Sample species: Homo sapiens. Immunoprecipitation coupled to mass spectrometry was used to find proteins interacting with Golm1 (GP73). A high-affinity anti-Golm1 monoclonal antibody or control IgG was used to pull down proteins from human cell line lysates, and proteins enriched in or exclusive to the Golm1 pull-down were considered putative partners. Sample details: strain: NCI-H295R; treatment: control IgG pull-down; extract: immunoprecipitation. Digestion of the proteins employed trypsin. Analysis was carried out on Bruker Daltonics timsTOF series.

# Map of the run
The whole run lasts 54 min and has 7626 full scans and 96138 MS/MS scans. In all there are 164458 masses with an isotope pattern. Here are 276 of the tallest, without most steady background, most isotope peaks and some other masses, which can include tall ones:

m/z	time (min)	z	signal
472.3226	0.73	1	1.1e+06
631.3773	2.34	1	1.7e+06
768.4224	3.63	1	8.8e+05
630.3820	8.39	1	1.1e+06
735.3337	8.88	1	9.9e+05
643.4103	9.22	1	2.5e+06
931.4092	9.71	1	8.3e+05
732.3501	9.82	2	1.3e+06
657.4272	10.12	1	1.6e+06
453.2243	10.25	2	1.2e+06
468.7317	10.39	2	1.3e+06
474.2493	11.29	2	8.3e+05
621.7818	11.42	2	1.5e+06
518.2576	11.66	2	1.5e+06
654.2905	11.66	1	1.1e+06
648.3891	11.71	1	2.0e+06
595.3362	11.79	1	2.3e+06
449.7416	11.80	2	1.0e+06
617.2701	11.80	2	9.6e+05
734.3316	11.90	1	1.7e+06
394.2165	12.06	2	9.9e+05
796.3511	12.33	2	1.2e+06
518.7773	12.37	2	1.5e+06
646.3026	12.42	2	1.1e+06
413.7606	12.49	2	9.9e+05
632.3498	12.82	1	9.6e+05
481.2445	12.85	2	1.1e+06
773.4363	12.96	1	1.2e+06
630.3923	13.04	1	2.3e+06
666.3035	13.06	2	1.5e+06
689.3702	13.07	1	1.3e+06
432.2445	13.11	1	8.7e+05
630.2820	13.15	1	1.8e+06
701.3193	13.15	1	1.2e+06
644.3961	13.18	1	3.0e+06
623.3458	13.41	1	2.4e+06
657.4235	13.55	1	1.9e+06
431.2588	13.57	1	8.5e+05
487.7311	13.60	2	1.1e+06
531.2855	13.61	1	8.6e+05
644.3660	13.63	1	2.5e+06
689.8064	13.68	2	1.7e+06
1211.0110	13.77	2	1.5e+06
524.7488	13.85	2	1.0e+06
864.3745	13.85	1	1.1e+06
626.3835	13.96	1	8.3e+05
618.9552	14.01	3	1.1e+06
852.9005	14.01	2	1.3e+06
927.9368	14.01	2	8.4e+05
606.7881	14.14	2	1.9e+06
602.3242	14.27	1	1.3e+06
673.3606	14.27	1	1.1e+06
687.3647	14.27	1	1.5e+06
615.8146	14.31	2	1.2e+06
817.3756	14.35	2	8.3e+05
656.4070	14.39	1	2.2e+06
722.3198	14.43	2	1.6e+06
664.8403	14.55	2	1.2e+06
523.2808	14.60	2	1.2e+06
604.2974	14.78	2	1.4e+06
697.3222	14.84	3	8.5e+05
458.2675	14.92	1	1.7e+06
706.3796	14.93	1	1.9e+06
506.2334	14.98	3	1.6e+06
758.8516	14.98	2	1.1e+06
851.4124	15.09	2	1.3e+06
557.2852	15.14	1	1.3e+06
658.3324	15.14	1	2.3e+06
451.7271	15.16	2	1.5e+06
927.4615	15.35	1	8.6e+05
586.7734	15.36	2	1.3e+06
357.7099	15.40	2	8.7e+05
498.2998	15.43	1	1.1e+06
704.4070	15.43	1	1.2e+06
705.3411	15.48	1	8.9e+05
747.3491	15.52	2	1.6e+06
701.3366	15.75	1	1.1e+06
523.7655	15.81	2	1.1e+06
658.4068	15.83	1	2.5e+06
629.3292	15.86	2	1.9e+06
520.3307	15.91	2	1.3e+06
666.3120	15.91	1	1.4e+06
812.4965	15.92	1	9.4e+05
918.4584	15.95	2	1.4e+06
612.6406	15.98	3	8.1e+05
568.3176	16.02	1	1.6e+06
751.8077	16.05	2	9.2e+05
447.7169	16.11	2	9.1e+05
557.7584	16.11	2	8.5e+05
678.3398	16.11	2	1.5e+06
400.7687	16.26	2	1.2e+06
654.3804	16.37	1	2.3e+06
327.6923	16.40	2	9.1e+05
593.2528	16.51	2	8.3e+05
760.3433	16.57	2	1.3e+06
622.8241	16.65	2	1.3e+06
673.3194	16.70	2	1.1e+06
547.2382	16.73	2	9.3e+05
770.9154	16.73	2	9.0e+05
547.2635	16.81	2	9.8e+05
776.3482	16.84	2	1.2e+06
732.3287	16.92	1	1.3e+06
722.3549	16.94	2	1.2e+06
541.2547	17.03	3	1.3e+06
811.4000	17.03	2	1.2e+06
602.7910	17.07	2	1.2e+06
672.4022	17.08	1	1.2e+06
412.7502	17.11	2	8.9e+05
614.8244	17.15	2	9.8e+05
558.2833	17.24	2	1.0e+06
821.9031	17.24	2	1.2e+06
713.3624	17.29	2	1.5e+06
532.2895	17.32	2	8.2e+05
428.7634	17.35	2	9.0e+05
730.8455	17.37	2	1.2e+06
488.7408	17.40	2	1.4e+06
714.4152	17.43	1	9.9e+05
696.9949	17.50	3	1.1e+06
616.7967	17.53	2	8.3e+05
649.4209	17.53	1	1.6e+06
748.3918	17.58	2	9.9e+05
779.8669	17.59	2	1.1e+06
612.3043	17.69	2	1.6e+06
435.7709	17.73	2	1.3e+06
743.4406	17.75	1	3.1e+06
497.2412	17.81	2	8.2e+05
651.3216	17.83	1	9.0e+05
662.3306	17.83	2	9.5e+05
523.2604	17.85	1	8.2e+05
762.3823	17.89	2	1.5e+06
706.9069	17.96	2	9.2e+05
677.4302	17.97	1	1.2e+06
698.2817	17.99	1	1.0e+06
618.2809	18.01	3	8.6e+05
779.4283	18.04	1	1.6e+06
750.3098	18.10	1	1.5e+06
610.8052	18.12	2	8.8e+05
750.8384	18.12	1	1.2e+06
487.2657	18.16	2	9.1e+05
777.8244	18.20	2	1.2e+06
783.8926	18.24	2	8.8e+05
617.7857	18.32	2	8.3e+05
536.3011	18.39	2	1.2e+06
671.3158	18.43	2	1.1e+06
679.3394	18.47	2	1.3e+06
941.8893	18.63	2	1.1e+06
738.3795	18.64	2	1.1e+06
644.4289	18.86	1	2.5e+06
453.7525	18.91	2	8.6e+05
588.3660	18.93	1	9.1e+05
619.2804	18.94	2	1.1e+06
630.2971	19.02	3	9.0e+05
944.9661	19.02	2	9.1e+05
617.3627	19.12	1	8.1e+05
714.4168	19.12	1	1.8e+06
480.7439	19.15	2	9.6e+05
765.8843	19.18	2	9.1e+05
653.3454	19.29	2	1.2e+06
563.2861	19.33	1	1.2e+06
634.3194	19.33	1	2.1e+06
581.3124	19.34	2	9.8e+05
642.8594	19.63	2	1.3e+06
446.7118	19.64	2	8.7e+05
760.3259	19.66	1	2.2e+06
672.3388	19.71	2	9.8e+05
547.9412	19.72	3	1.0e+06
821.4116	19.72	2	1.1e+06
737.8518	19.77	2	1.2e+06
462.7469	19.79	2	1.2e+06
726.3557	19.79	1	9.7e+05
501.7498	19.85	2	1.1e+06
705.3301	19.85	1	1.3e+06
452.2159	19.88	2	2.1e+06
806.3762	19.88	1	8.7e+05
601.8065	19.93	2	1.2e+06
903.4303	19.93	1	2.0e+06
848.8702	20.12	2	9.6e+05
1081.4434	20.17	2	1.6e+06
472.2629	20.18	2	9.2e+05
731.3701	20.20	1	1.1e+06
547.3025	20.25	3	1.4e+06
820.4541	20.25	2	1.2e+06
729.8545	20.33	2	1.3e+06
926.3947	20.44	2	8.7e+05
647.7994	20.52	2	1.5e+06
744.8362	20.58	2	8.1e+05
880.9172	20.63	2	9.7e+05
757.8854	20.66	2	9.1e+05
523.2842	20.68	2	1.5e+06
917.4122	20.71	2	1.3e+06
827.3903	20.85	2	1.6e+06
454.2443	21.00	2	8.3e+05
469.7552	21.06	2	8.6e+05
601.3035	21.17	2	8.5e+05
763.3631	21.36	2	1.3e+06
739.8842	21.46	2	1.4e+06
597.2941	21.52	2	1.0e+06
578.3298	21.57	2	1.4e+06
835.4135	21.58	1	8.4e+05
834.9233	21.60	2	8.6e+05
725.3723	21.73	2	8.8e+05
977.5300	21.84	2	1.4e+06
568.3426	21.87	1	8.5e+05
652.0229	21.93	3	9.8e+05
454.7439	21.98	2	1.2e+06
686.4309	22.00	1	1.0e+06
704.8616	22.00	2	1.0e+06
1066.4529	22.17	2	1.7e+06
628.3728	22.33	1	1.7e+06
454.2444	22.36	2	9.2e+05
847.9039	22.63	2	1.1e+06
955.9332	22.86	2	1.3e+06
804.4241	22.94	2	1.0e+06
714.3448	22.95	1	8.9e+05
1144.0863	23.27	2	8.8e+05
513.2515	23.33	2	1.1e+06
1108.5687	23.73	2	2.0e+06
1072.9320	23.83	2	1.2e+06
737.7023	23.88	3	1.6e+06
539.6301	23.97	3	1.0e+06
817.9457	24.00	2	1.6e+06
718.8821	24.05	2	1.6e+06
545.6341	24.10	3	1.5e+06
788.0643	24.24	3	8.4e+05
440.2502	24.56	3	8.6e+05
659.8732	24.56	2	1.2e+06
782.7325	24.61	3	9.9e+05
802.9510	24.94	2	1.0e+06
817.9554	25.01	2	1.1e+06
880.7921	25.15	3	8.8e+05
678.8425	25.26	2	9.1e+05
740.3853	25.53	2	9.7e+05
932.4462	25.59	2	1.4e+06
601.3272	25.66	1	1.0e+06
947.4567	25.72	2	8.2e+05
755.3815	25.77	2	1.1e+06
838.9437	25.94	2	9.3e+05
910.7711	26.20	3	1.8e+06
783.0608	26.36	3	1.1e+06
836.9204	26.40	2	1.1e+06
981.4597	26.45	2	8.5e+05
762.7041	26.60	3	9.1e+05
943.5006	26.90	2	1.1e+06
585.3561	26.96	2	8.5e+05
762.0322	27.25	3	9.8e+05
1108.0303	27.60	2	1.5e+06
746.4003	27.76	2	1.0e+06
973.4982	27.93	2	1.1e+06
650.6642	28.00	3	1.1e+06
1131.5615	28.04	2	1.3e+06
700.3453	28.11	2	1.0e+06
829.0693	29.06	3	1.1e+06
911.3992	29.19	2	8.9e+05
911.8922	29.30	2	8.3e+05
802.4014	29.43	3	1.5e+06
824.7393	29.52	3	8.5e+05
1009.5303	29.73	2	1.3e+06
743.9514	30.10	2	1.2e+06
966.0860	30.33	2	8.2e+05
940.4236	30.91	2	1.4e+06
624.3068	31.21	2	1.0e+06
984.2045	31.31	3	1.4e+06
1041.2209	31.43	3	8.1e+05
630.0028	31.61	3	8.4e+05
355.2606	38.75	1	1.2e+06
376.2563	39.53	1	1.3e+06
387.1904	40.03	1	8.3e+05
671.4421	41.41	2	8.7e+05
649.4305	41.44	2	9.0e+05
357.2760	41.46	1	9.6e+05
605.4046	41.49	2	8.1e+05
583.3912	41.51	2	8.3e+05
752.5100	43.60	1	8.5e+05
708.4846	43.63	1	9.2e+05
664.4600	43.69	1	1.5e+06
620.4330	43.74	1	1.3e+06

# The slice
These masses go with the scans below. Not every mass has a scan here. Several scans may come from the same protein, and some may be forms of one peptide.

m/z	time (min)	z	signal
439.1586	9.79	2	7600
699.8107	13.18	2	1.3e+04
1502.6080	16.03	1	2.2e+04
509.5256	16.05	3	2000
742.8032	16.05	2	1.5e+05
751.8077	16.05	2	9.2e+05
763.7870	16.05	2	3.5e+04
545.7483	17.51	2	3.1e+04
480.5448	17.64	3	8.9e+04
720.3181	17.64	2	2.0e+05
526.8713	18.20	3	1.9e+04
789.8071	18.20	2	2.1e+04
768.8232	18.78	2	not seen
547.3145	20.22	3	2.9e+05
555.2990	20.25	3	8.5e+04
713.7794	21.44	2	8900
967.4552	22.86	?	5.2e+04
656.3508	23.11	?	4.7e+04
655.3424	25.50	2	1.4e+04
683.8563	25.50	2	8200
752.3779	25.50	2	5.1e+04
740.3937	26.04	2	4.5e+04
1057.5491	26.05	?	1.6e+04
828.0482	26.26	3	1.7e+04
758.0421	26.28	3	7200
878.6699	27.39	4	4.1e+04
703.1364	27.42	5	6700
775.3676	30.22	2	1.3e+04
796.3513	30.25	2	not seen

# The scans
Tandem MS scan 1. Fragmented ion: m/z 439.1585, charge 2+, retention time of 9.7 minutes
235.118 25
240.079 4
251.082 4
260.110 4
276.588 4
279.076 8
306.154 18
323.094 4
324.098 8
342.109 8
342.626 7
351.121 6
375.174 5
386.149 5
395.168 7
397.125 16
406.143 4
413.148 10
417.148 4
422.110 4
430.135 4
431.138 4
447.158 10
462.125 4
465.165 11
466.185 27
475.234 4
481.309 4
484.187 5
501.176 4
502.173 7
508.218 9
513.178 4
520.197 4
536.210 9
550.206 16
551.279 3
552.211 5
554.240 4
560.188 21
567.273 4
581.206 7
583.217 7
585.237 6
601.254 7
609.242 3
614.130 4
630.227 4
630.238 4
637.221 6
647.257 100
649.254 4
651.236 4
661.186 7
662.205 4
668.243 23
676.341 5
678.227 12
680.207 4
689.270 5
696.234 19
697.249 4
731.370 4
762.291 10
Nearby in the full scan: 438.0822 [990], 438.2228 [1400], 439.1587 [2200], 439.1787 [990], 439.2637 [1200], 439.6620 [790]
Assignments:
342.109 → y2+ +C[+57.0215]Y
413.148 → y3+ +A
550.206 → y4+ +H
647.257 → y5+ +P
762.291 → y6+ +D
465.165 → b4+
536.210 → b5+ +A
696.234 → b6+ +C[+57.0215]
324.098 → y2-H2O+
447.158 → b4-H2O+
678.227 → b6-H2O+
668.243 → a6+
306.154 → internal PHA
466.185 → internal PHAC[+57.0215]
Leading candidate: DDPHAC[+57.0215]Y (very high)
From: Albumin (ALB, P02769, Bos taurus), a common contaminant

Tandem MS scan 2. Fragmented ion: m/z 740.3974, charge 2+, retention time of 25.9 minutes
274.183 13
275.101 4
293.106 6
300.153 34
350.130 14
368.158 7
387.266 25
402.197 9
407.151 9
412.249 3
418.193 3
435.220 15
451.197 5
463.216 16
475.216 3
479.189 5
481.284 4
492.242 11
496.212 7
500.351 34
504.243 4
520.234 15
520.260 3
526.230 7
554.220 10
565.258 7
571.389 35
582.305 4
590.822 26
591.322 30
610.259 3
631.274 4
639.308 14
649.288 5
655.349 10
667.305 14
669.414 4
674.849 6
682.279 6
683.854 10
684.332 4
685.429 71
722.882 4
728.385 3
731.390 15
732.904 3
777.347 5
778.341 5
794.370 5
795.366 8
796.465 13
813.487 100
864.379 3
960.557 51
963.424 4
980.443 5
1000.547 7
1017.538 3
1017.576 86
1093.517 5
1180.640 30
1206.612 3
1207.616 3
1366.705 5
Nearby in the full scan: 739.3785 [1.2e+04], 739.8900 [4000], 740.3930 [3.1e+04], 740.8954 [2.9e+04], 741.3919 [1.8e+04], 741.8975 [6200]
Assignments:
274.183 → y2+ +VR
387.266 → y3+ +I
500.351 → y4+ +L
571.389 → y5+ +A
685.429 → y6+ +N
813.487 → y7+ +Q
960.557 → y8+ +F
1017.576 → y9+ +G
1180.640 → y10+ +Y
590.822 → y10++
655.349 → y11++ +E
1366.705 → y12+ +G
683.854 → y12++
300.153 → b3+ +LGE
463.216 → b4+ +Y
520.234 → b5+ +G
667.305 → b6+ +F
795.366 → b7+ +Q
980.443 → b9+ +NA
1093.517 → b10+ +L
1206.612 → b11+ +I
796.465 → y7-NH3+
1000.547 → y9-NH3+
582.305 → y10-NH3++
674.849 → y12-H2O++
649.288 → b6-H2O+
777.347 → b7-H2O+
778.341 → b7-NH3+
963.424 → b9-NH3+
435.220 → a4+
492.242 → a5+
639.308 → a6+
731.390 → p-H2O++
350.130 → internal GEY
368.158 → internal YGF
407.151 → internal GEYG
412.249 → internal NALI
496.212 → internal YGFQ
591.322 → y10++ M+1
1207.616 → b11+ M+1
Leading candidate: LGEYGFQNALIVR (very high)
From: Albumin (ALB, P02769, Bos taurus), a common contaminant

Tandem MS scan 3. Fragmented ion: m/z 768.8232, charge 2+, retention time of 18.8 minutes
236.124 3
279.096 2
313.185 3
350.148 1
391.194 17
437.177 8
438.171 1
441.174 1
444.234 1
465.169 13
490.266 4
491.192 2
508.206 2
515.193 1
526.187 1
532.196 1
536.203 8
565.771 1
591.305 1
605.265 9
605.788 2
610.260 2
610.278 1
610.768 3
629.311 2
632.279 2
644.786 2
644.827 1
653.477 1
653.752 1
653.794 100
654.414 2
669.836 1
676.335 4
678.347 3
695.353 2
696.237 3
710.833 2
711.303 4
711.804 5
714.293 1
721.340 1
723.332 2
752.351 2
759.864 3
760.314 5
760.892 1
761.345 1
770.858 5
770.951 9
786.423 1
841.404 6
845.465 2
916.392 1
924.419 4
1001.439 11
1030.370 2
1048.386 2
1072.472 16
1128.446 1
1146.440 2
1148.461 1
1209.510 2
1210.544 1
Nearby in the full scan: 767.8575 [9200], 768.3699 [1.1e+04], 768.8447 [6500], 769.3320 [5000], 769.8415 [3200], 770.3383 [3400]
Relative to scan 1, the neutral mass is about 659.33 Da heavier. Shared peaks include that scan's b4+, b5+ and b6+. Shifted by that mass: that scan's y2+ to 1001.439 (y8+ here), y3+ to 1072.472 (y9+ here), y4+ to 1209.510 (y10+ here).
Assignments:
391.194 → y3+ +FD[-18.0106]K
490.266 → y4+ +V
591.305 → y5+ +T
678.347 → y6+ +S
841.404 → y7+ +Y
1001.439 → y8+ +C[+57.0215]
1072.472 → y9+ +A
1209.510 → y10+ +H
605.265 → y10++
653.794 → y11++ +P
711.303 → y12++ +D
465.169 → b4+
536.203 → b5+ +A
696.237 → b6+ +C[+57.0215]
1146.440 → b10+
644.786 → y11-H2O++
515.193 → b9-H2O++
1128.446 → b10-H2O+
437.177 → a4+
760.314 → p-NH3++
532.196 → internal HAC[+57.0215]Y
711.804 → y12++ M+1
Leading candidate: DDPHAC[+57.0215]YSTVFD[-18.0106]K (high)
From: Albumin (ALB, P02769, Bos taurus), a common contaminant

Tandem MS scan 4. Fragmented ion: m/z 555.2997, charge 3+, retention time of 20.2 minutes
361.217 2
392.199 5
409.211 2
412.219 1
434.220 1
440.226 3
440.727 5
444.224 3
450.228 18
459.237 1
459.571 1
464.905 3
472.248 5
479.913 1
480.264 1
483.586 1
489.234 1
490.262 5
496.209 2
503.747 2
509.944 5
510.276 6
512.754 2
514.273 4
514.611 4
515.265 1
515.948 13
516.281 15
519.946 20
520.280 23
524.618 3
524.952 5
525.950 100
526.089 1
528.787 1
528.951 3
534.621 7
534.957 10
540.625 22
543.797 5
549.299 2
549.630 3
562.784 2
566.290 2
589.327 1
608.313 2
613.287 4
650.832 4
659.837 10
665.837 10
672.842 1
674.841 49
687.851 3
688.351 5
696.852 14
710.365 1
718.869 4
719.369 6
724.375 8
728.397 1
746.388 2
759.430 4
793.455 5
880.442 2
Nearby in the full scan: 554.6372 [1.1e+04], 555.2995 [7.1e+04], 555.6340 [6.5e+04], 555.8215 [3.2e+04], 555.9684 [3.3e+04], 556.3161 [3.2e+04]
Assignments: -
Leading candidate: unknown

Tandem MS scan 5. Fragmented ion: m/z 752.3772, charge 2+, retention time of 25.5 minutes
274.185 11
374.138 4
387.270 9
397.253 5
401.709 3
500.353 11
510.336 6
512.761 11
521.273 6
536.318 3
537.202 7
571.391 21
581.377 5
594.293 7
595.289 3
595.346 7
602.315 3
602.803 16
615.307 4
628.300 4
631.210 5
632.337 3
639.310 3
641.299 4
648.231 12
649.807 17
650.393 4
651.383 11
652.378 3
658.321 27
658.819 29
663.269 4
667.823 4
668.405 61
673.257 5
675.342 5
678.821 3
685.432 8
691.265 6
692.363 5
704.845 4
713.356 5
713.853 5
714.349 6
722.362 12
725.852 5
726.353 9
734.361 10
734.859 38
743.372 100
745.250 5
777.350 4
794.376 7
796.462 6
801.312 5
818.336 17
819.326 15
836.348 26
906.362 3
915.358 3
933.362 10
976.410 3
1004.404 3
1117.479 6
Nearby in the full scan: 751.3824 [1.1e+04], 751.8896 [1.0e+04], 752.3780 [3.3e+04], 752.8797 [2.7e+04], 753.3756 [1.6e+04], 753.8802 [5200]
Assignments: -
Leading candidate: no reliable match

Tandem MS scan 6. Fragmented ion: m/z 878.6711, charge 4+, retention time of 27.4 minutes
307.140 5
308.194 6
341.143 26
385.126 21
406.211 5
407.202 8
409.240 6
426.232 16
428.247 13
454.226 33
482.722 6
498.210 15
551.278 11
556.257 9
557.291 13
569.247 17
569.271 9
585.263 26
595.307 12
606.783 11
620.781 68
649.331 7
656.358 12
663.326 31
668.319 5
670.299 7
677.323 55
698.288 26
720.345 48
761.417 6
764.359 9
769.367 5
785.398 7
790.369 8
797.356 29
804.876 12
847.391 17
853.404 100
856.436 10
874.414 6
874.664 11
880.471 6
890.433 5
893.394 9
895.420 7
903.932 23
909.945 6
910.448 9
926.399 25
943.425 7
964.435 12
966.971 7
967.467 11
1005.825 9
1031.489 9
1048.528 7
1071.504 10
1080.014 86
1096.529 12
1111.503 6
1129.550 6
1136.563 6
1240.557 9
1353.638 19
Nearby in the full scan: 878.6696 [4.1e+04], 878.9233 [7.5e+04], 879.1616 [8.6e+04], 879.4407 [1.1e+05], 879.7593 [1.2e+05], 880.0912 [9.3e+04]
Assignments:
307.140 → y2+ +C[+57.0215]K
406.211 → y3+ +V
649.331 → y5+ +KD
764.359 → y6+ +D
893.394 → y7+ +E
964.435 → y8+ +A
482.722 → y8++
1111.503 → y9+ +F
556.257 → y9++
804.876 → y14++
853.404 → y15++ +P
569.271 → y15+++
909.945 → y16++ +L
966.971 → y17++ +N
1031.489 → y18++ +E
1080.014 → y19++ +P
720.345 → y19+++
1136.563 → y20++ +I
1096.529 → y29+++
385.126 → b3+ +SHC[+57.0215]
498.210 → b4+ +I
569.247 → b5+ +A
698.288 → b6+ +E
797.356 → b7+ +V
926.399 → b8+ +E
585.263 → b10++ +KD
1240.557 → b11+ +A
620.781 → b11++
1353.638 → b12+ +I
677.323 → b12++
790.369 → b14++ +PE
847.391 → b15++ +N
903.932 → b16++ +L
1071.504 → y19-NH3++
668.319 → b12-H2O++
895.420 → b16-NH3++
1048.528 → b19-H2O++
670.299 → a6+
769.367 → a7+
874.414 → p-NH3++++
308.194 → internal LPP
341.143 → internal PEN
409.240 → internal PPLT
428.247 → internal KDAI
454.226 → internal IPEN
551.278 → internal PENLP
595.307 → internal PPLTAD
874.664 → p-NH3++++ M+1
910.448 → y16++ M+1
967.467 → y17++ M+1
Leading candidate: SHC[+57.0215]IAEVEKDAIPENLPPLTADFAEDKDVC[+57.0215]K (very high)
From: Albumin (ALB, P02769, Bos taurus), a common contaminant

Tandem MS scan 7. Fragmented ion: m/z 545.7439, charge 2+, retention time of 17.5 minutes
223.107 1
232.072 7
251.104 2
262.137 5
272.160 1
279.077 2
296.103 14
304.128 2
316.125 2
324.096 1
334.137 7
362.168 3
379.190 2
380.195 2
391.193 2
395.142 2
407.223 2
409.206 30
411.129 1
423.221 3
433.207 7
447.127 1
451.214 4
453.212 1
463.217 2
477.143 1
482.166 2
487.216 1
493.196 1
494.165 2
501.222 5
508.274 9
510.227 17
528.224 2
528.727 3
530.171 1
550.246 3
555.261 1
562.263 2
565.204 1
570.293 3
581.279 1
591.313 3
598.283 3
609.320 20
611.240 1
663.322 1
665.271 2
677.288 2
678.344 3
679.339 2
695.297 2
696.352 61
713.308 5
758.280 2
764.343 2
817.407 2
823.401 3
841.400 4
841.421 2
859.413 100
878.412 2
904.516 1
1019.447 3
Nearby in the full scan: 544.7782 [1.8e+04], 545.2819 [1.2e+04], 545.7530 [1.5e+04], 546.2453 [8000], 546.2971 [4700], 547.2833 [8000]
Assignments:
262.137 → y2+ +DK
409.206 → y3+ +F
508.274 → y4+ +V
609.320 → y5+ +T
696.352 → y6+ +S
859.413 → y7+ +Y
1019.447 → y8+ +C[+57.0215]
510.227 → y8++
232.072 → b2+ +AC[+57.0215]
395.142 → b3+ +Y
482.166 → b4+ +S
391.193 → y3-H2O+
591.313 → y5-H2O+
678.344 → y6-H2O+
841.400 → y7-H2O+
501.222 → y8-H2O++
565.204 → b5-H2O+
362.168 → internal VFD
411.129 → internal C[+57.0215]YS
451.214 → internal YSTV
463.217 → internal TVFD
Leading candidate: AC[+57.0215]YSTVFDK (very high)
From: Albumin (ALB, P02769, Bos taurus), a common contaminant

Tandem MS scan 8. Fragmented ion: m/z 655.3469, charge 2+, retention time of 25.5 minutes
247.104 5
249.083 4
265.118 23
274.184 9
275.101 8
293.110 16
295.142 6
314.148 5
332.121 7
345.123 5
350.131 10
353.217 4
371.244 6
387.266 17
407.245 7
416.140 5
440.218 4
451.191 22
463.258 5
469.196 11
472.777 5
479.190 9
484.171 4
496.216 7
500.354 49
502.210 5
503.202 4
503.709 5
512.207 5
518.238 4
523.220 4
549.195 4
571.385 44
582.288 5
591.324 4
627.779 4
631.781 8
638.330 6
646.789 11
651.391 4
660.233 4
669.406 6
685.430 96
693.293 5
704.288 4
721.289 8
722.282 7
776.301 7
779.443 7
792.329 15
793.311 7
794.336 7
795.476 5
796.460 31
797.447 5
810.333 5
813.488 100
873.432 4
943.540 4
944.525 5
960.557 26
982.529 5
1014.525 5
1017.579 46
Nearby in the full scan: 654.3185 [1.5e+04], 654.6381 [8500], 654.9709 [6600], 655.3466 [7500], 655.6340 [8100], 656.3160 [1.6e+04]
Relative to scan 2, the neutral mass is about 170.10 Da lighter. The peaks in common include scan 2's y2+, y3+, y4+, y5+, y6+, y7+, y8+ and y9+. Shifted by that mass: that scan's b4+ to 293.110 (b2+ here), b5+ to 350.131 (b3+ here), b9+ to 810.333 (b7+ here).
Assignments:
274.184 → y2+ +VR
387.266 → y3+ +I
500.354 → y4+ +L
571.385 → y5+ +A
685.430 → y6+ +N
813.488 → y7+ +Q
407.245 → y7++
960.557 → y8+ +F
1017.579 → y9+ +G
293.110 → b2+ +EY
350.131 → b3+ +G
810.333 → b7+
796.460 → y7-NH3+
943.540 → y8-NH3+
275.101 → b2-H2O+
332.121 → b3-H2O+
479.190 → b4-H2O+
721.289 → b6-H2O+
722.282 → b6-NH3+
792.329 → b7-H2O+
793.311 → b7-NH3+
265.118 → a2+
496.216 → internal YGFQ
Leading candidate: EYGFQNALIVR (very high)
From: Albumin (ALB, P02769, Bos taurus), a common contaminant

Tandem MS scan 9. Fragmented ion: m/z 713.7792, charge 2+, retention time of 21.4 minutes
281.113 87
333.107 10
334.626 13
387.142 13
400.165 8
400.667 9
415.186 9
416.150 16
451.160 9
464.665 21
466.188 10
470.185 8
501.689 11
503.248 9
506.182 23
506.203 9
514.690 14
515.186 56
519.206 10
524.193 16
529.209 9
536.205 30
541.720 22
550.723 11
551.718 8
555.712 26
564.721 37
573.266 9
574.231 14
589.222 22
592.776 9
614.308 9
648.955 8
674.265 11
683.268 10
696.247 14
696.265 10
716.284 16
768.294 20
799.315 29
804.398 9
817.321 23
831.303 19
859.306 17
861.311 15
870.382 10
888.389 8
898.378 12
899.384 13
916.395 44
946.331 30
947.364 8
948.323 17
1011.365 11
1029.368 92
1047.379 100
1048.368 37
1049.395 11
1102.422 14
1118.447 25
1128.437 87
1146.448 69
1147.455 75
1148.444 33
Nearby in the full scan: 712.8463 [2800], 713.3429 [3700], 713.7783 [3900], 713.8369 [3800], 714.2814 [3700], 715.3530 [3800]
Compared with scan 3, the neutral mass is about 110.09 Da lighter. The peaks in common include that scan's b5+, b6+ and b10+. Moved by the same mass: that scan's y3+ to 281.113 (y2+ here).
Assignments:
281.113 → y2+ +FD
536.205 → b5+
696.247 → b6+ +C[+57.0215]
859.306 → b7+ +Y
946.331 → b8+ +S
1047.379 → b9+ +T
524.193 → b9++
1146.448 → b10+ +V
464.665 → b8-H2O++
1029.368 → b9-H2O+
515.186 → b9-H2O++
1128.437 → b10-H2O+
564.721 → b10-H2O++
831.303 → a7+
1118.447 → a10+
466.188 → internal PHAC[+57.0215]
716.284 → internal PHAC[+57.0215]YS
1147.455 → b10+ M+1
Leading candidate: DDPHAC[+57.0215]YSTVFD (very high)
From: Albumin (ALB, P02769, Bos taurus), a common contaminant

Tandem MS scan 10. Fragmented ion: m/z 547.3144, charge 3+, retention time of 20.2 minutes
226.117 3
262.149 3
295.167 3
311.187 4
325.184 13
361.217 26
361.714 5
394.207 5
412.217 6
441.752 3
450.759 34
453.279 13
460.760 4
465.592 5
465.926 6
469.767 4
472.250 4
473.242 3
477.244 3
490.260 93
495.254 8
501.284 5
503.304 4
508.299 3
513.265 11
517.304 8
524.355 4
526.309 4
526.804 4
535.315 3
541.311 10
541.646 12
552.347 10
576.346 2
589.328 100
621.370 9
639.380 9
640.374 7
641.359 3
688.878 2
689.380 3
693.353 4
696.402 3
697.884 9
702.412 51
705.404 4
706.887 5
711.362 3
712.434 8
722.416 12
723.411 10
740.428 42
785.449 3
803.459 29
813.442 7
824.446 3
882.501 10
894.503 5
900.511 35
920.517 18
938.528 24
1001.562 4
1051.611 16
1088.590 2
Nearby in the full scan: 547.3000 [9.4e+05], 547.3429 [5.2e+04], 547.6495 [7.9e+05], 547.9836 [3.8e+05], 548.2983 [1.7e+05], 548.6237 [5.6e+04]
Assignments:
262.149 → y2+ +SR
361.217 → y3+ +V
490.260 → y4+ +E
589.328 → y5+ +V
295.167 → y5++
702.412 → y6+ +L
803.459 → y7+ +T
900.511 → y8+ +P
450.759 → y8++
1001.562 → y9+ +T
501.284 → y9++
1088.590 → y10+ +S
706.887 → y13++ +PQV
453.279 → b4+
552.347 → b5+ +V
639.380 → b6+ +S
740.428 → b7+ +T
938.528 → b9+ +PT
469.767 → b9++
1051.611 → b10+ +L
526.309 → b10++
472.250 → y4-H2O+
785.449 → y7-H2O+
882.501 → y8-H2O+
441.752 → y8-H2O++
697.884 → y13-H2O++
621.370 → b6-H2O+
311.187 → b6-H2O++
722.416 → b7-H2O+
361.714 → b7-H2O++
920.517 → b9-H2O+
460.760 → b9-H2O++
517.304 → b10-H2O++
524.355 → a5+
712.434 → a7+
541.311 → p-H2O+++
541.646 → p-NH3+++
226.117 → internal PQ
325.184 → internal VPQ
412.217 → internal PQVS
513.265 → internal PQVST
Leading candidate: KVPQVSTPTLVEVSR (very high)
From: Albumin (ALB, P02769, Bos taurus), a common contaminant

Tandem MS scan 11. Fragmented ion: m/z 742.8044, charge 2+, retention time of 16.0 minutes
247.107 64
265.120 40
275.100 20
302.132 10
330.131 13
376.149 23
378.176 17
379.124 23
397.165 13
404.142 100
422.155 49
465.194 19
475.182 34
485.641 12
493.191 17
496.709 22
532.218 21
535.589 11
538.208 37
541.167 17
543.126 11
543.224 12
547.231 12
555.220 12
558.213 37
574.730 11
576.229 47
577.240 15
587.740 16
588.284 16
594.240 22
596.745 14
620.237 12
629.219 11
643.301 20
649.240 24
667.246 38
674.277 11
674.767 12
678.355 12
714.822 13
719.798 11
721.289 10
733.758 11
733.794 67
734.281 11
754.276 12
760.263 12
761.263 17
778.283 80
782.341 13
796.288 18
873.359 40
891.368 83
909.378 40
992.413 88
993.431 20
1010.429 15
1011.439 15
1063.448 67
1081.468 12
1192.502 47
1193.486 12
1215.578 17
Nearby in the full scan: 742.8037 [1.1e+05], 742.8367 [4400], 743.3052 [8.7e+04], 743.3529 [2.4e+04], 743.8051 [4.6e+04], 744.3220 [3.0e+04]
Assignments:
378.176 → y3+ +C[+57.0215]AK
538.208 → y4+ +C[+57.0215]
667.246 → y5+ +E
778.283 → y6+ +E[-18.0106]
891.368 → y7+ +L
992.413 → y8+ +T
496.709 → y8++
1063.448 → y9+ +A
1192.502 → y10+ +E
596.745 → y10++
422.155 → b3+ +EYE
493.191 → b4+ +A
594.240 → b5+ +T
649.240 → y5-H2O+
760.263 → y6-H2O+
761.263 → y6-NH3+
873.359 → y7-H2O+
587.740 → y10-H2O++
275.100 → b2-H2O+
404.142 → b3-H2O+
475.182 → b4-H2O+
576.229 → b5-H2O+
265.120 → a2+
465.194 → a4+
733.794 → p-H2O++
734.281 → p-NH3++
302.132 → internal EAT
Leading candidate: EYEATLE[-18.0106]EC[+57.0215]C[+57.0215]AK (moderate) / EYEAT[-18.0106]LEEC[+57.0215]C[+57.0215]AK (very low) / EYEATLEE[-18.0106]C[+57.0215]C[+57.0215]AK (very low)
Positional isomers that this scan does not fully resolve.
From: Albumin (ALB, P02769, Bos taurus), a common contaminant

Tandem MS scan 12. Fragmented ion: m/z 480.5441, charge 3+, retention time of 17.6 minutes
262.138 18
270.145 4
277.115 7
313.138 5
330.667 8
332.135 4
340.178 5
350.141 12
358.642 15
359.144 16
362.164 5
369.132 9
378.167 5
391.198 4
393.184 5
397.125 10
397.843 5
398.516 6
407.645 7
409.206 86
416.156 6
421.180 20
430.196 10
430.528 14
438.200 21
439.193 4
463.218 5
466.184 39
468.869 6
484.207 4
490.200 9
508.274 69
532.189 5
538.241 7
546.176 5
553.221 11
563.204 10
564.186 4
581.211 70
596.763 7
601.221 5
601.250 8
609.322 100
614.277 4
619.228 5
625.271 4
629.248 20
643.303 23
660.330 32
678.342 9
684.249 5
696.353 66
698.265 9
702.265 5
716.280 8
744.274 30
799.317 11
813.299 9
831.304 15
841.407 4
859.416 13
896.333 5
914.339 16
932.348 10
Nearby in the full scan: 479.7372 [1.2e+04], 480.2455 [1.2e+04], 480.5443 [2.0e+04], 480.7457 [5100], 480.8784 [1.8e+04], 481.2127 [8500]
Against scan 7, this peptide measures about 349.14 Da heavier. The peaks in common include scan 7's y2+, y3+, y4+, y5+, y6+ and y7+. Moved by the same mass: that scan's b2+ to 581.211 (b5+ here), b3+ to 744.274 (b6+ here), b4+ to 831.304 (b7+ here).
Assignments:
262.138 → y2+ +DK
409.206 → y3+ +F
508.274 → y4+ +V
609.322 → y5+ +T
696.353 → y6+ +S
859.416 → y7+ +Y
614.277 → y10++ +HAC[+57.0215]
350.141 → b3+ +DPH
421.180 → b4+ +A
581.211 → b5+ +C[+57.0215]
744.274 → b6+ +Y
831.304 → b7+ +S
416.156 → b7++
932.348 → b8+ +T
391.198 → y3-H2O+
678.342 → y6-H2O+
841.407 → y7-H2O+
332.135 → b3-H2O+
563.204 → b5-H2O+
813.299 → b7-H2O+
914.339 → b8-H2O+
393.184 → a4+
716.280 → a6+
369.132 → internal HAC[+57.0215]
463.218 → internal TVFD
466.184 → internal PHAC[+57.0215]
629.248 → internal PHAC[+57.0215]Y
Leading candidate: DPHAC[+57.0215]YSTVFDK (very high)
From: Albumin (ALB, P02769, Bos taurus), a common contaminant

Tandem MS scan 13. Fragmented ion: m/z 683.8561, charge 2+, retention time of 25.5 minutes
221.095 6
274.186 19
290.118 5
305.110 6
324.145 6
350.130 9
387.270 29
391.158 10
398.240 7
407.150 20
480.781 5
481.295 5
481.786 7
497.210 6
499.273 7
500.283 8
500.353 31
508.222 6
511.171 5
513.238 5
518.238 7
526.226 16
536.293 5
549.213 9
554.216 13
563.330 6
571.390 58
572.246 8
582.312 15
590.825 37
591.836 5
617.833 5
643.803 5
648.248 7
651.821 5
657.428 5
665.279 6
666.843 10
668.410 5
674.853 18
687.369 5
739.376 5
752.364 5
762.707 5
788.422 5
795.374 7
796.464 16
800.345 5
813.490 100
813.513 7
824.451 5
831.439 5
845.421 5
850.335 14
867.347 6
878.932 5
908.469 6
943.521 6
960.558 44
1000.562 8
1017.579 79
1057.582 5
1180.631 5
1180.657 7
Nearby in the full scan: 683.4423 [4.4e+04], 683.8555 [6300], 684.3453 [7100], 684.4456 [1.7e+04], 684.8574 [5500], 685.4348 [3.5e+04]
Compared with scan 8, the neutral mass is about 57.02 Da heavier. The two peak together, so the shorter may have broken off the longer in the ion source. Recurring here: that scan's y2+, y3+, y4+, y5+, y7+, y8+ and y9+. Moved by the same mass: that scan's b2+ to 350.130 (b3+ here), b3+ to 407.150 (b4+ here).
Assignments:
274.186 → y2+ +VR
387.270 → y3+ +I
500.353 → y4+ +L
571.390 → y5+ +A
813.490 → y7+ +QN
960.558 → y8+ +F
480.781 → y8++
1017.579 → y9+ +G
590.825 → y10++ +Y
350.130 → b3+ +GEY
407.150 → b4+ +G
554.216 → b5+ +F
668.410 → y6-NH3+
796.464 → y7-NH3+
1000.562 → y9-NH3+
582.312 → y10-NH3++
850.335 → b8-NH3+
526.226 → a5+
674.853 → p-H2O++
Leading candidate: GEYGFQNALIVR (very high)
From: Albumin (ALB, P02769, Bos taurus), a common contaminant

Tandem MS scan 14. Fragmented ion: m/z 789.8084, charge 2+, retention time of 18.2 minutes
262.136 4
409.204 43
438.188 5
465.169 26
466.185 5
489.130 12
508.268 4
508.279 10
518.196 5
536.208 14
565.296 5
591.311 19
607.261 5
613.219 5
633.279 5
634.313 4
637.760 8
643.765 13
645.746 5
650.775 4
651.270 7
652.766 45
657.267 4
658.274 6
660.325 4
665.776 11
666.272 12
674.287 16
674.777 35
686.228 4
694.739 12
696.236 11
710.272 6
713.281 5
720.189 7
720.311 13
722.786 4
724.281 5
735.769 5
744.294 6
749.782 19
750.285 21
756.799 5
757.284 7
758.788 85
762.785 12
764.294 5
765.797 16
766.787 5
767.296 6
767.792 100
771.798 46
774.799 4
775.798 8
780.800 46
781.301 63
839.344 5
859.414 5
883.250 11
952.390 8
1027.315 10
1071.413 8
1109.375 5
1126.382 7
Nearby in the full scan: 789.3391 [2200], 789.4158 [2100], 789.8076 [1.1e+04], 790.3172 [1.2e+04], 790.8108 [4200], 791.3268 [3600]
Against scan 12, this peptide measures about 138.99 Da heavier. Shared peaks include that scan's y2+, y3+, y4+ and y7+. Shifted by that mass: that scan's b3+ to 489.130 (b4+ here), b5+ to 720.189 (b6+ here), b6+ to 883.250 (b7+ here).
Assignments:
262.136 → y2+ +DK
409.204 → y3+ +F
508.279 → y4+ +V
859.414 → y7+ +YST
720.311 → y12++
489.130 → b4+
720.189 → b6+ +AC[+57.0215]
883.250 → b7+ +Y
591.311 → y5-H2O+
780.800 → p-H2O++
781.301 → p-NH3++
466.185 → internal PHAC[+57.0215]
Leading candidate: DDPHAC[+57.0215]YSTVFDK and an aluminium ion in place of three protons (+23.958 Da), position not fixed by the fragments (high)
From: Albumin (ALB, P02769, Bos taurus), a common contaminant

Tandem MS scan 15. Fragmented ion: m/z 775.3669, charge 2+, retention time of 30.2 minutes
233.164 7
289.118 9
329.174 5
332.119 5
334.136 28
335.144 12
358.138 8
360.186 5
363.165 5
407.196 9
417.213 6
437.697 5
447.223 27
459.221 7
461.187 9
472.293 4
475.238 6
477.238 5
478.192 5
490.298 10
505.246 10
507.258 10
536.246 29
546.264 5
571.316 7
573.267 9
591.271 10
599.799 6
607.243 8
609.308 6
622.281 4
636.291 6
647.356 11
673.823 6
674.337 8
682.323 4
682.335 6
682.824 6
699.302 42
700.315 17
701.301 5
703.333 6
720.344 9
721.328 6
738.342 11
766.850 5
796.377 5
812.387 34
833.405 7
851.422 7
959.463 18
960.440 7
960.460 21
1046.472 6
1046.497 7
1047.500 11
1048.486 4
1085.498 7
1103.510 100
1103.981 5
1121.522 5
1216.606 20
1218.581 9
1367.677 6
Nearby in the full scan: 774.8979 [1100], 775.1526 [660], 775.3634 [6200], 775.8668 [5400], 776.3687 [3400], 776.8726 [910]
Assignments:
407.196 → y3+ +YS[-18.0106]R
536.246 → y4+ +E
699.302 → y5+ +Y
812.387 → y6+ +L
959.463 → y7+ +F
1046.497 → y8+ +S
1103.510 → y9+ +G
1216.606 → y10+ +L
682.335 → y11++ +F
334.136 → b3+ +DAF
447.223 → b4+ +L
591.271 → b6+ +GS
738.342 → b7+ +F
851.422 → b8+ +L
1085.498 → y9-H2O+
599.799 → y10-H2O++
673.823 → y11-NH3++
573.267 → b6-H2O+
720.344 → b7-H2O+
833.405 → b8-H2O+
766.850 → p-NH3++
960.460 → y7+ M+1
Leading candidate: DAFLGSFLYEYS[-18.0106]R (moderate) / DAFLGSFLYE[-18.0106]YSR (very low)
Positional isomers that this scan does not fully resolve.
From: Albumin (ALB, P02769, Bos taurus), a common contaminant

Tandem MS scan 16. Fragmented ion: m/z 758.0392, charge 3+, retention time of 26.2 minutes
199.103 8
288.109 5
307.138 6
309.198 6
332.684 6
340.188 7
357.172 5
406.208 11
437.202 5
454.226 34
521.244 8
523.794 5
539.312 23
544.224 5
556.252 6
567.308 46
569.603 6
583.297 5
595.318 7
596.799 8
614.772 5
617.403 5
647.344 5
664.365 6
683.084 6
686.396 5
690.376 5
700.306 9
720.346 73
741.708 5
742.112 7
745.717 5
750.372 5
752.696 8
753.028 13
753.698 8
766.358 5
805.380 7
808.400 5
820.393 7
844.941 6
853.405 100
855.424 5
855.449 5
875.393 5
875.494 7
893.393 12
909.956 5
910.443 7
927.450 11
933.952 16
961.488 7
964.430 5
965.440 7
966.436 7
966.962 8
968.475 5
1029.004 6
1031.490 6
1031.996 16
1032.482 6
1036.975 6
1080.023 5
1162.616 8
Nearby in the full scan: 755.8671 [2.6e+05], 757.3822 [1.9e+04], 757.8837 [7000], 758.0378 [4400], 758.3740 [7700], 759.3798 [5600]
Relative to scan 6, this peptide measures about 1239.56 Da lighter. Recurring here: that scan's y8+, y9++, y15++, y16++, y17++, y18++, y19++ and y19+++.
Assignments:
307.138 → y2+ +C[+57.0215]K
406.208 → y3+ +V
521.244 → y4+ +D
893.393 → y7+ +EDK
964.430 → y8+ +A
556.252 → y9++ +F
853.405 → y15++
909.956 → y16++ +L
966.962 → y17++ +N
1031.490 → y18++ +E
1080.023 → y19++ +P
720.346 → y19+++
340.188 → b3+ +IPE
454.226 → b4+ +N
567.308 → b5+ +L
664.365 → b6+ +P
933.952 → b17++
875.393 → y7-H2O+
437.202 → b4-NH3+
647.344 → b6-NH3+
539.312 → a5+
357.172 → internal ENL
Leading candidate: IPENLPPLTADFAEDKDVC[+57.0215]K (very high)
From: Albumin (ALB, P02769, Bos taurus), a common contaminant

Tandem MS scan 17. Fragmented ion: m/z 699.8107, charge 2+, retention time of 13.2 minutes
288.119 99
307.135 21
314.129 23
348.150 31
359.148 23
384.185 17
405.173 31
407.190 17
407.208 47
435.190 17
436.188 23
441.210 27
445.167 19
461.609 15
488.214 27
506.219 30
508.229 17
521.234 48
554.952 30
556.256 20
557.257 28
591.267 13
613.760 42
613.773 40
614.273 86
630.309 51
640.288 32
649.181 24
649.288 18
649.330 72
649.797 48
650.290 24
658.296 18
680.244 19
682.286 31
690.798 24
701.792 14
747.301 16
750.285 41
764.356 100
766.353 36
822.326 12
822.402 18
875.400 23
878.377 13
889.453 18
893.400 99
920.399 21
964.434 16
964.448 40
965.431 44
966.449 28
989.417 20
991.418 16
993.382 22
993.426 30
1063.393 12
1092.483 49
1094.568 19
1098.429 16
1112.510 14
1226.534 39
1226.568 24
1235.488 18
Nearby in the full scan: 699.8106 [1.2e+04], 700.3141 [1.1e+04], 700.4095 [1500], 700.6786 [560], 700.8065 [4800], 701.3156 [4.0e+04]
Against scan 16, this peptide measures about 873.49 Da lighter. Recurring here: that scan's y4+, y7+, y8+ and y9++.
Assignments:
521.234 → y4+
649.330 → y5+ +K
764.356 → y6+ +D
893.400 → y7+ +E
964.434 → y8+ +A
556.256 → y9++ +F
1226.534 → y10+ +D
613.773 → y10++
649.288 → y11++ +A
288.119 → b3+ +TAD
435.190 → b4+ +F
506.219 → b5+ +A
750.285 → b7+ +ED
878.377 → b8+ +K
993.426 → b9+ +D
1092.483 → b10+ +V
875.400 → y7-H2O+
640.288 → y11-H2O++
488.214 → b5-H2O+
1235.488 → b11-NH3+
407.190 → a4+
690.798 → p-H2O++
405.173 → internal ADFA
Leading candidate: TADFAEDKDVC[+57.0215]K (very high)
From: Albumin (ALB, P02769, Bos taurus), a common contaminant

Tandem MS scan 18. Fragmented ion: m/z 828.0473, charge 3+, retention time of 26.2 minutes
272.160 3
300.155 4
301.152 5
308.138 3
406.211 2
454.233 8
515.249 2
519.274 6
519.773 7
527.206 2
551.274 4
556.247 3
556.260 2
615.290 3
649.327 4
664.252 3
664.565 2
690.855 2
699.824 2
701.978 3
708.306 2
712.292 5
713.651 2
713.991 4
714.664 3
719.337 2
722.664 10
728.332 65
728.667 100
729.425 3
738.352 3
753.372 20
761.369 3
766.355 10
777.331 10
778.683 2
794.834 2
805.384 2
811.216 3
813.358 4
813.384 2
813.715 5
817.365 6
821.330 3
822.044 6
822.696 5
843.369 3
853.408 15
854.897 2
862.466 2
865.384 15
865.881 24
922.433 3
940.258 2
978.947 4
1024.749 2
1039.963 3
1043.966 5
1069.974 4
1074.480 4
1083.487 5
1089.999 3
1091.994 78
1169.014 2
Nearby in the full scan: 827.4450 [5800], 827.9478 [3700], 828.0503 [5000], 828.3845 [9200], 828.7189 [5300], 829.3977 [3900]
Assignments: -
Leading candidate: unknown

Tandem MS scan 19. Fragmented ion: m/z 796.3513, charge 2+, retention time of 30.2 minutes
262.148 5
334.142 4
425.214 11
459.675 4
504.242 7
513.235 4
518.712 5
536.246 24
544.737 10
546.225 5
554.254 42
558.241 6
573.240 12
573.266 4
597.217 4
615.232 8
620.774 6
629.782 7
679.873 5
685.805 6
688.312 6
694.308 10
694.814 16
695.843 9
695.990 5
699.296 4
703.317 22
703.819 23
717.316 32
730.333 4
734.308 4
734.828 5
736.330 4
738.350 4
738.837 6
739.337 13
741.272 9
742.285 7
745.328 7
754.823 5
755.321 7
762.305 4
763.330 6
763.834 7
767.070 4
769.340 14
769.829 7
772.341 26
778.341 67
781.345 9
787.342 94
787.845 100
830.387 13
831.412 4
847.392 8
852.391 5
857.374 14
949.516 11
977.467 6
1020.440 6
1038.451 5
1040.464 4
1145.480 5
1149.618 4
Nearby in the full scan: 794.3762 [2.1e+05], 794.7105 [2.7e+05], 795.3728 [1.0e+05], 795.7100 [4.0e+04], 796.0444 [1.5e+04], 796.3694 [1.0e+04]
Assignments: -
Leading candidate: no peptide assigned

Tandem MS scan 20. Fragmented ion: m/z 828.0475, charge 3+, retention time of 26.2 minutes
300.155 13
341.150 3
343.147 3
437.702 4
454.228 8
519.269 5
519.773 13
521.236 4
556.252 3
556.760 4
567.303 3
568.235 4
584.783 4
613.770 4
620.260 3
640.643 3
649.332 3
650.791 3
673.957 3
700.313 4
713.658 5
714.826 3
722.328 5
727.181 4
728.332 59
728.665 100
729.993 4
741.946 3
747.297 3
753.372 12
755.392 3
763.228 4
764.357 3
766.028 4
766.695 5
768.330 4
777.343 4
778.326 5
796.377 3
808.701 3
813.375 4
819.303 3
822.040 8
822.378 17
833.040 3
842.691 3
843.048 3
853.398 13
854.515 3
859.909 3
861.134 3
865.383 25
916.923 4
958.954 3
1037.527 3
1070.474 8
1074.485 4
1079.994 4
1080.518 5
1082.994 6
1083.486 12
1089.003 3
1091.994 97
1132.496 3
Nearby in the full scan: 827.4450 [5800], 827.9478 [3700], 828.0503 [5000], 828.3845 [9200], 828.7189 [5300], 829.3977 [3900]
Assignments: -
Leading candidate: unknown

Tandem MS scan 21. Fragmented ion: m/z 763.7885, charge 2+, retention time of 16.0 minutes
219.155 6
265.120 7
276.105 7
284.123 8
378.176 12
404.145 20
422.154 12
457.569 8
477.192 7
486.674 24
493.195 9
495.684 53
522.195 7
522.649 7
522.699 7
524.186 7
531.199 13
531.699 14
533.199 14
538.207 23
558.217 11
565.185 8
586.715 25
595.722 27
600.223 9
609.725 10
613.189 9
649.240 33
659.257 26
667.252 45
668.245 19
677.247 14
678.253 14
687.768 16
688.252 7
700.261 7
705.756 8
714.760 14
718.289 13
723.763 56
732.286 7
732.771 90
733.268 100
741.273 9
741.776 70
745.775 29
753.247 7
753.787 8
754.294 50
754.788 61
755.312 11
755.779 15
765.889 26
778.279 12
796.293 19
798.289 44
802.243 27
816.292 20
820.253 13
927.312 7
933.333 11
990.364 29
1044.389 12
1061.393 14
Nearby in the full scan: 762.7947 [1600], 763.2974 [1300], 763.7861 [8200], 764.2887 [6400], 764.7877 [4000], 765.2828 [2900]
Assignments:
378.176 → y3+ +C[+57.0215]AK
538.207 → y4+ +C[+57.0215]
667.252 → y5+ +E
820.253 → y6+ +E[+23.9581]
933.333 → y7+ +L
422.154 → b3+ +EYE
493.195 → b4+ +A
649.240 → y5-H2O+
802.243 → y6-H2O+
404.145 → b3-H2O+
265.120 → a2+
754.788 → p-H2O++
Leading candidate: EYEATLEEC[+57.0215]C[+57.0215]AK with an aluminium ion in place of three protons (+23.958 Da) (unlocalised) (high)
From: Albumin (ALB, P02769, Bos taurus), a common contaminant

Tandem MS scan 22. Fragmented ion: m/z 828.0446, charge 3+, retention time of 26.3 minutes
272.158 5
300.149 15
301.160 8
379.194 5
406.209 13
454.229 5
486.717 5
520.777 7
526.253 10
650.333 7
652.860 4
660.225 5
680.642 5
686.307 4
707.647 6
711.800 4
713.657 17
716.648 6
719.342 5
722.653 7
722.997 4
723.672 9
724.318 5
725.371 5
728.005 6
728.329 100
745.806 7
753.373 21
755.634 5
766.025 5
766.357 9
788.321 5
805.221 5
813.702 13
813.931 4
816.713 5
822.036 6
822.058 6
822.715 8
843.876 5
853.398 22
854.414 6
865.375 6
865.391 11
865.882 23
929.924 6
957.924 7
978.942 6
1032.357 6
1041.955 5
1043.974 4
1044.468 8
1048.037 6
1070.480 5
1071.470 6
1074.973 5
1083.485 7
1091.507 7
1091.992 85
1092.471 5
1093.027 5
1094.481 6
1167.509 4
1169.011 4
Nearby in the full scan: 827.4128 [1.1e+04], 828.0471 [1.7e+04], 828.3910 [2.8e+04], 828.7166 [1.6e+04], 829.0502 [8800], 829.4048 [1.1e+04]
Assignments:
406.209 → y3+ +VC[+57.0215]K
788.321 → y6+ +D[+23.9581]KD
711.800 → y12++
865.391 → y15++ +PPL
978.942 → y17++ +NL
1091.992 → y19++ +PE
728.329 → y19+++
766.025 → y20+++ +I
526.253 → b5+
753.373 → b7+ +NL
1083.485 → y19-NH3++
379.194 → b4-H2O+
272.158 → a3+
822.058 → p-H2O+++
454.229 → internal IPEN
766.357 → y20+++ M+1
Leading candidate: DAIPENLPPLTADFAEDKDVC[+57.0215]K with an aluminium ion in place of three protons (+23.958 Da); the site is not settled (low)
From: Albumin (ALB, P02769, Bos taurus), a common contaminant, if the peptide is right

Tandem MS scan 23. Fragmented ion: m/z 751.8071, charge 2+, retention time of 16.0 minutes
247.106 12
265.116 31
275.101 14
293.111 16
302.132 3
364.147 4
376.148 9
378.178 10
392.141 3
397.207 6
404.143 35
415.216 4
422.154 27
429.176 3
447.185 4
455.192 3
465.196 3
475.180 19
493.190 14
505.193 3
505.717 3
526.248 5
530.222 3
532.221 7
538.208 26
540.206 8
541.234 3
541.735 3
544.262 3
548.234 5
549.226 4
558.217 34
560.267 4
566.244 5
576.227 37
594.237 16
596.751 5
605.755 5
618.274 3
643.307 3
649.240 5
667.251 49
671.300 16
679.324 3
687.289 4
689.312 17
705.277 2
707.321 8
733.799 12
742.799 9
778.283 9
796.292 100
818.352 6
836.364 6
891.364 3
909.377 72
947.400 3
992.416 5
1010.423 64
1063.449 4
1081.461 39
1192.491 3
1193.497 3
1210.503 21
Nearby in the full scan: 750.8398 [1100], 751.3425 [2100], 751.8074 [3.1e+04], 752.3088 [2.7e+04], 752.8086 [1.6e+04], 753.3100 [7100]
Compared with scan 21, this peptide measures about 23.96 Da lighter. Shared peaks include that scan's b3+, b4+, y3+, y4+ and y5+. Shifted by that mass: that scan's y6+ to 796.292, y7+ to 909.377.
Assignments:
378.178 → y3+ +C[+57.0215]AK
538.208 → y4+ +C[+57.0215]
667.251 → y5+ +E
796.292 → y6+ +E
909.377 → y7+ +L
455.192 → y7++
1010.423 → y8+ +T
505.717 → y8++
1081.461 → y9+ +A
541.234 → y9++
1210.503 → y10+ +E
605.755 → y10++
687.289 → y11++ +Y
293.111 → b2+ +EY
422.154 → b3+ +E
493.190 → b4+ +A
594.237 → b5+ +T
707.321 → b6+ +L
836.364 → b7+ +E
649.240 → y5-H2O+
778.283 → y6-H2O+
891.364 → y7-H2O+
992.416 → y8-H2O+
1063.449 → y9-H2O+
1192.491 → y10-H2O+
596.751 → y10-H2O++
275.101 → b2-H2O+
404.143 → b3-H2O+
475.180 → b4-H2O+
576.227 → b5-H2O+
689.312 → b6-H2O+
818.352 → b7-H2O+
947.400 → b8-H2O+
265.116 → a2+
465.196 → a4+
566.244 → a5+
679.324 → a6+
742.799 → p-H2O++
302.132 → internal EAT
364.147 → internal YEA
415.216 → internal EATL
541.735 → y9++ M+1
1193.497 → y10-H2O+ M+1
Leading candidate: EYEATLEEC[+57.0215]C[+57.0215]AK (very high)
From: Albumin (ALB, P02769, Bos taurus), a common contaminant

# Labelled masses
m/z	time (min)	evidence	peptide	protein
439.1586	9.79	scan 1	DDPHAC[+57.0215]Y	ALB of Bos taurus, a contaminant
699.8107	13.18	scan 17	TADFAEDKDVC[+57.0215]K	ALB of Bos taurus, a contaminant
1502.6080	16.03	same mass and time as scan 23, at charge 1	EYEATLEEC[+57.0215]C[+57.0215]AK	ALB of Bos taurus, a contaminant
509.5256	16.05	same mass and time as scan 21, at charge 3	EYEATLEEC[+57.0215]C[+57.0215]AK + an aluminium ion in place of three protons (+23.958 Da) (site open)	ALB of Bos taurus, a contaminant
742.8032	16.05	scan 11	EYEATLE[-18.0106]EC[+57.0215]C[+57.0215]AK (site uncertain)	ALB of Bos taurus, a contaminant
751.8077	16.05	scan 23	EYEATLEEC[+57.0215]C[+57.0215]AK	ALB of Bos taurus, a contaminant
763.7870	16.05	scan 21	EYEATLEEC[+57.0215]C[+57.0215]AK with an aluminium ion in place of three protons (+23.958 Da); the site is not settled	ALB of Bos taurus, a contaminant
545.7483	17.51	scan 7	AC[+57.0215]YSTVFDK	ALB of Bos taurus, a contaminant
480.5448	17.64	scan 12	DPHAC[+57.0215]YSTVFDK	ALB of Bos taurus, a contaminant
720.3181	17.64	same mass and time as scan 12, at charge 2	DPHAC[+57.0215]YSTVFDK	ALB of Bos taurus, a contaminant
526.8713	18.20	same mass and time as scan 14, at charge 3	DDPHAC[+57.0215]YSTVFDK with an aluminium ion in place of three protons (+23.958 Da) (unlocalised)	ALB of Bos taurus, a contaminant
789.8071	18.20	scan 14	DDPHAC[+57.0215]YSTVFDK, carrying an aluminium ion in place of three protons (+23.958 Da) at an undetermined site	ALB of Bos taurus, a contaminant
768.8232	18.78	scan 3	DDPHAC[+57.0215]YSTVFD[-18.0106]K	ALB of Bos taurus, a contaminant
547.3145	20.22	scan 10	KVPQVSTPTLVEVSR	ALB of Bos taurus, a contaminant
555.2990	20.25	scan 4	unknown	-
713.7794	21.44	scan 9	DDPHAC[+57.0215]YSTVFD	ALB of Bos taurus, a contaminant
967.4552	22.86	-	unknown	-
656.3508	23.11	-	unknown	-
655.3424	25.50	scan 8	EYGFQNALIVR	ALB of Bos taurus, a contaminant
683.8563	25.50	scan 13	GEYGFQNALIVR	ALB of Bos taurus, a contaminant
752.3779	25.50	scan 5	unknown	-
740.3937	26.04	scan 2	LGEYGFQNALIVR	ALB of Bos taurus, a contaminant
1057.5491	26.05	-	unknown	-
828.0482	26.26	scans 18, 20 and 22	DAIPENLPPLTADFAEDKDVC[+57.0215]K plus an aluminium ion in place of three protons (+23.958 Da), site not determined (only a guess)	ALB of Bos taurus, a contaminant, if the peptide is right
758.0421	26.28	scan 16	IPENLPPLTADFAEDKDVC[+57.0215]K	ALB of Bos taurus, a contaminant
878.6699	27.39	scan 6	SHC[+57.0215]IAEVEKDAIPENLPPLTADFAEDKDVC[+57.0215]K	ALB of Bos taurus, a contaminant
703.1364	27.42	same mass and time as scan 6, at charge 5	SHC[+57.0215]IAEVEKDAIPENLPPLTADFAEDKDVC[+57.0215]K	ALB of Bos taurus, a contaminant
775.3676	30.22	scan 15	DAFLGSFLYEYS[-18.0106]R (site uncertain)	ALB of Bos taurus, a contaminant
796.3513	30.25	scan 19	unknown	-

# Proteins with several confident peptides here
- Scans 1, 2, 3, 6, 7, 8, 9, 10, 11, 12, 13, 14, 15, 16, 17, 21 and 23: 14 peptides of Albumin (ALB, P02769, Bos taurus), a common contaminant. These scans cover residues 310-340, 347-359, 375-399, 421-433 and 437-451 of its 607 residues. Scan 22 may belong here too.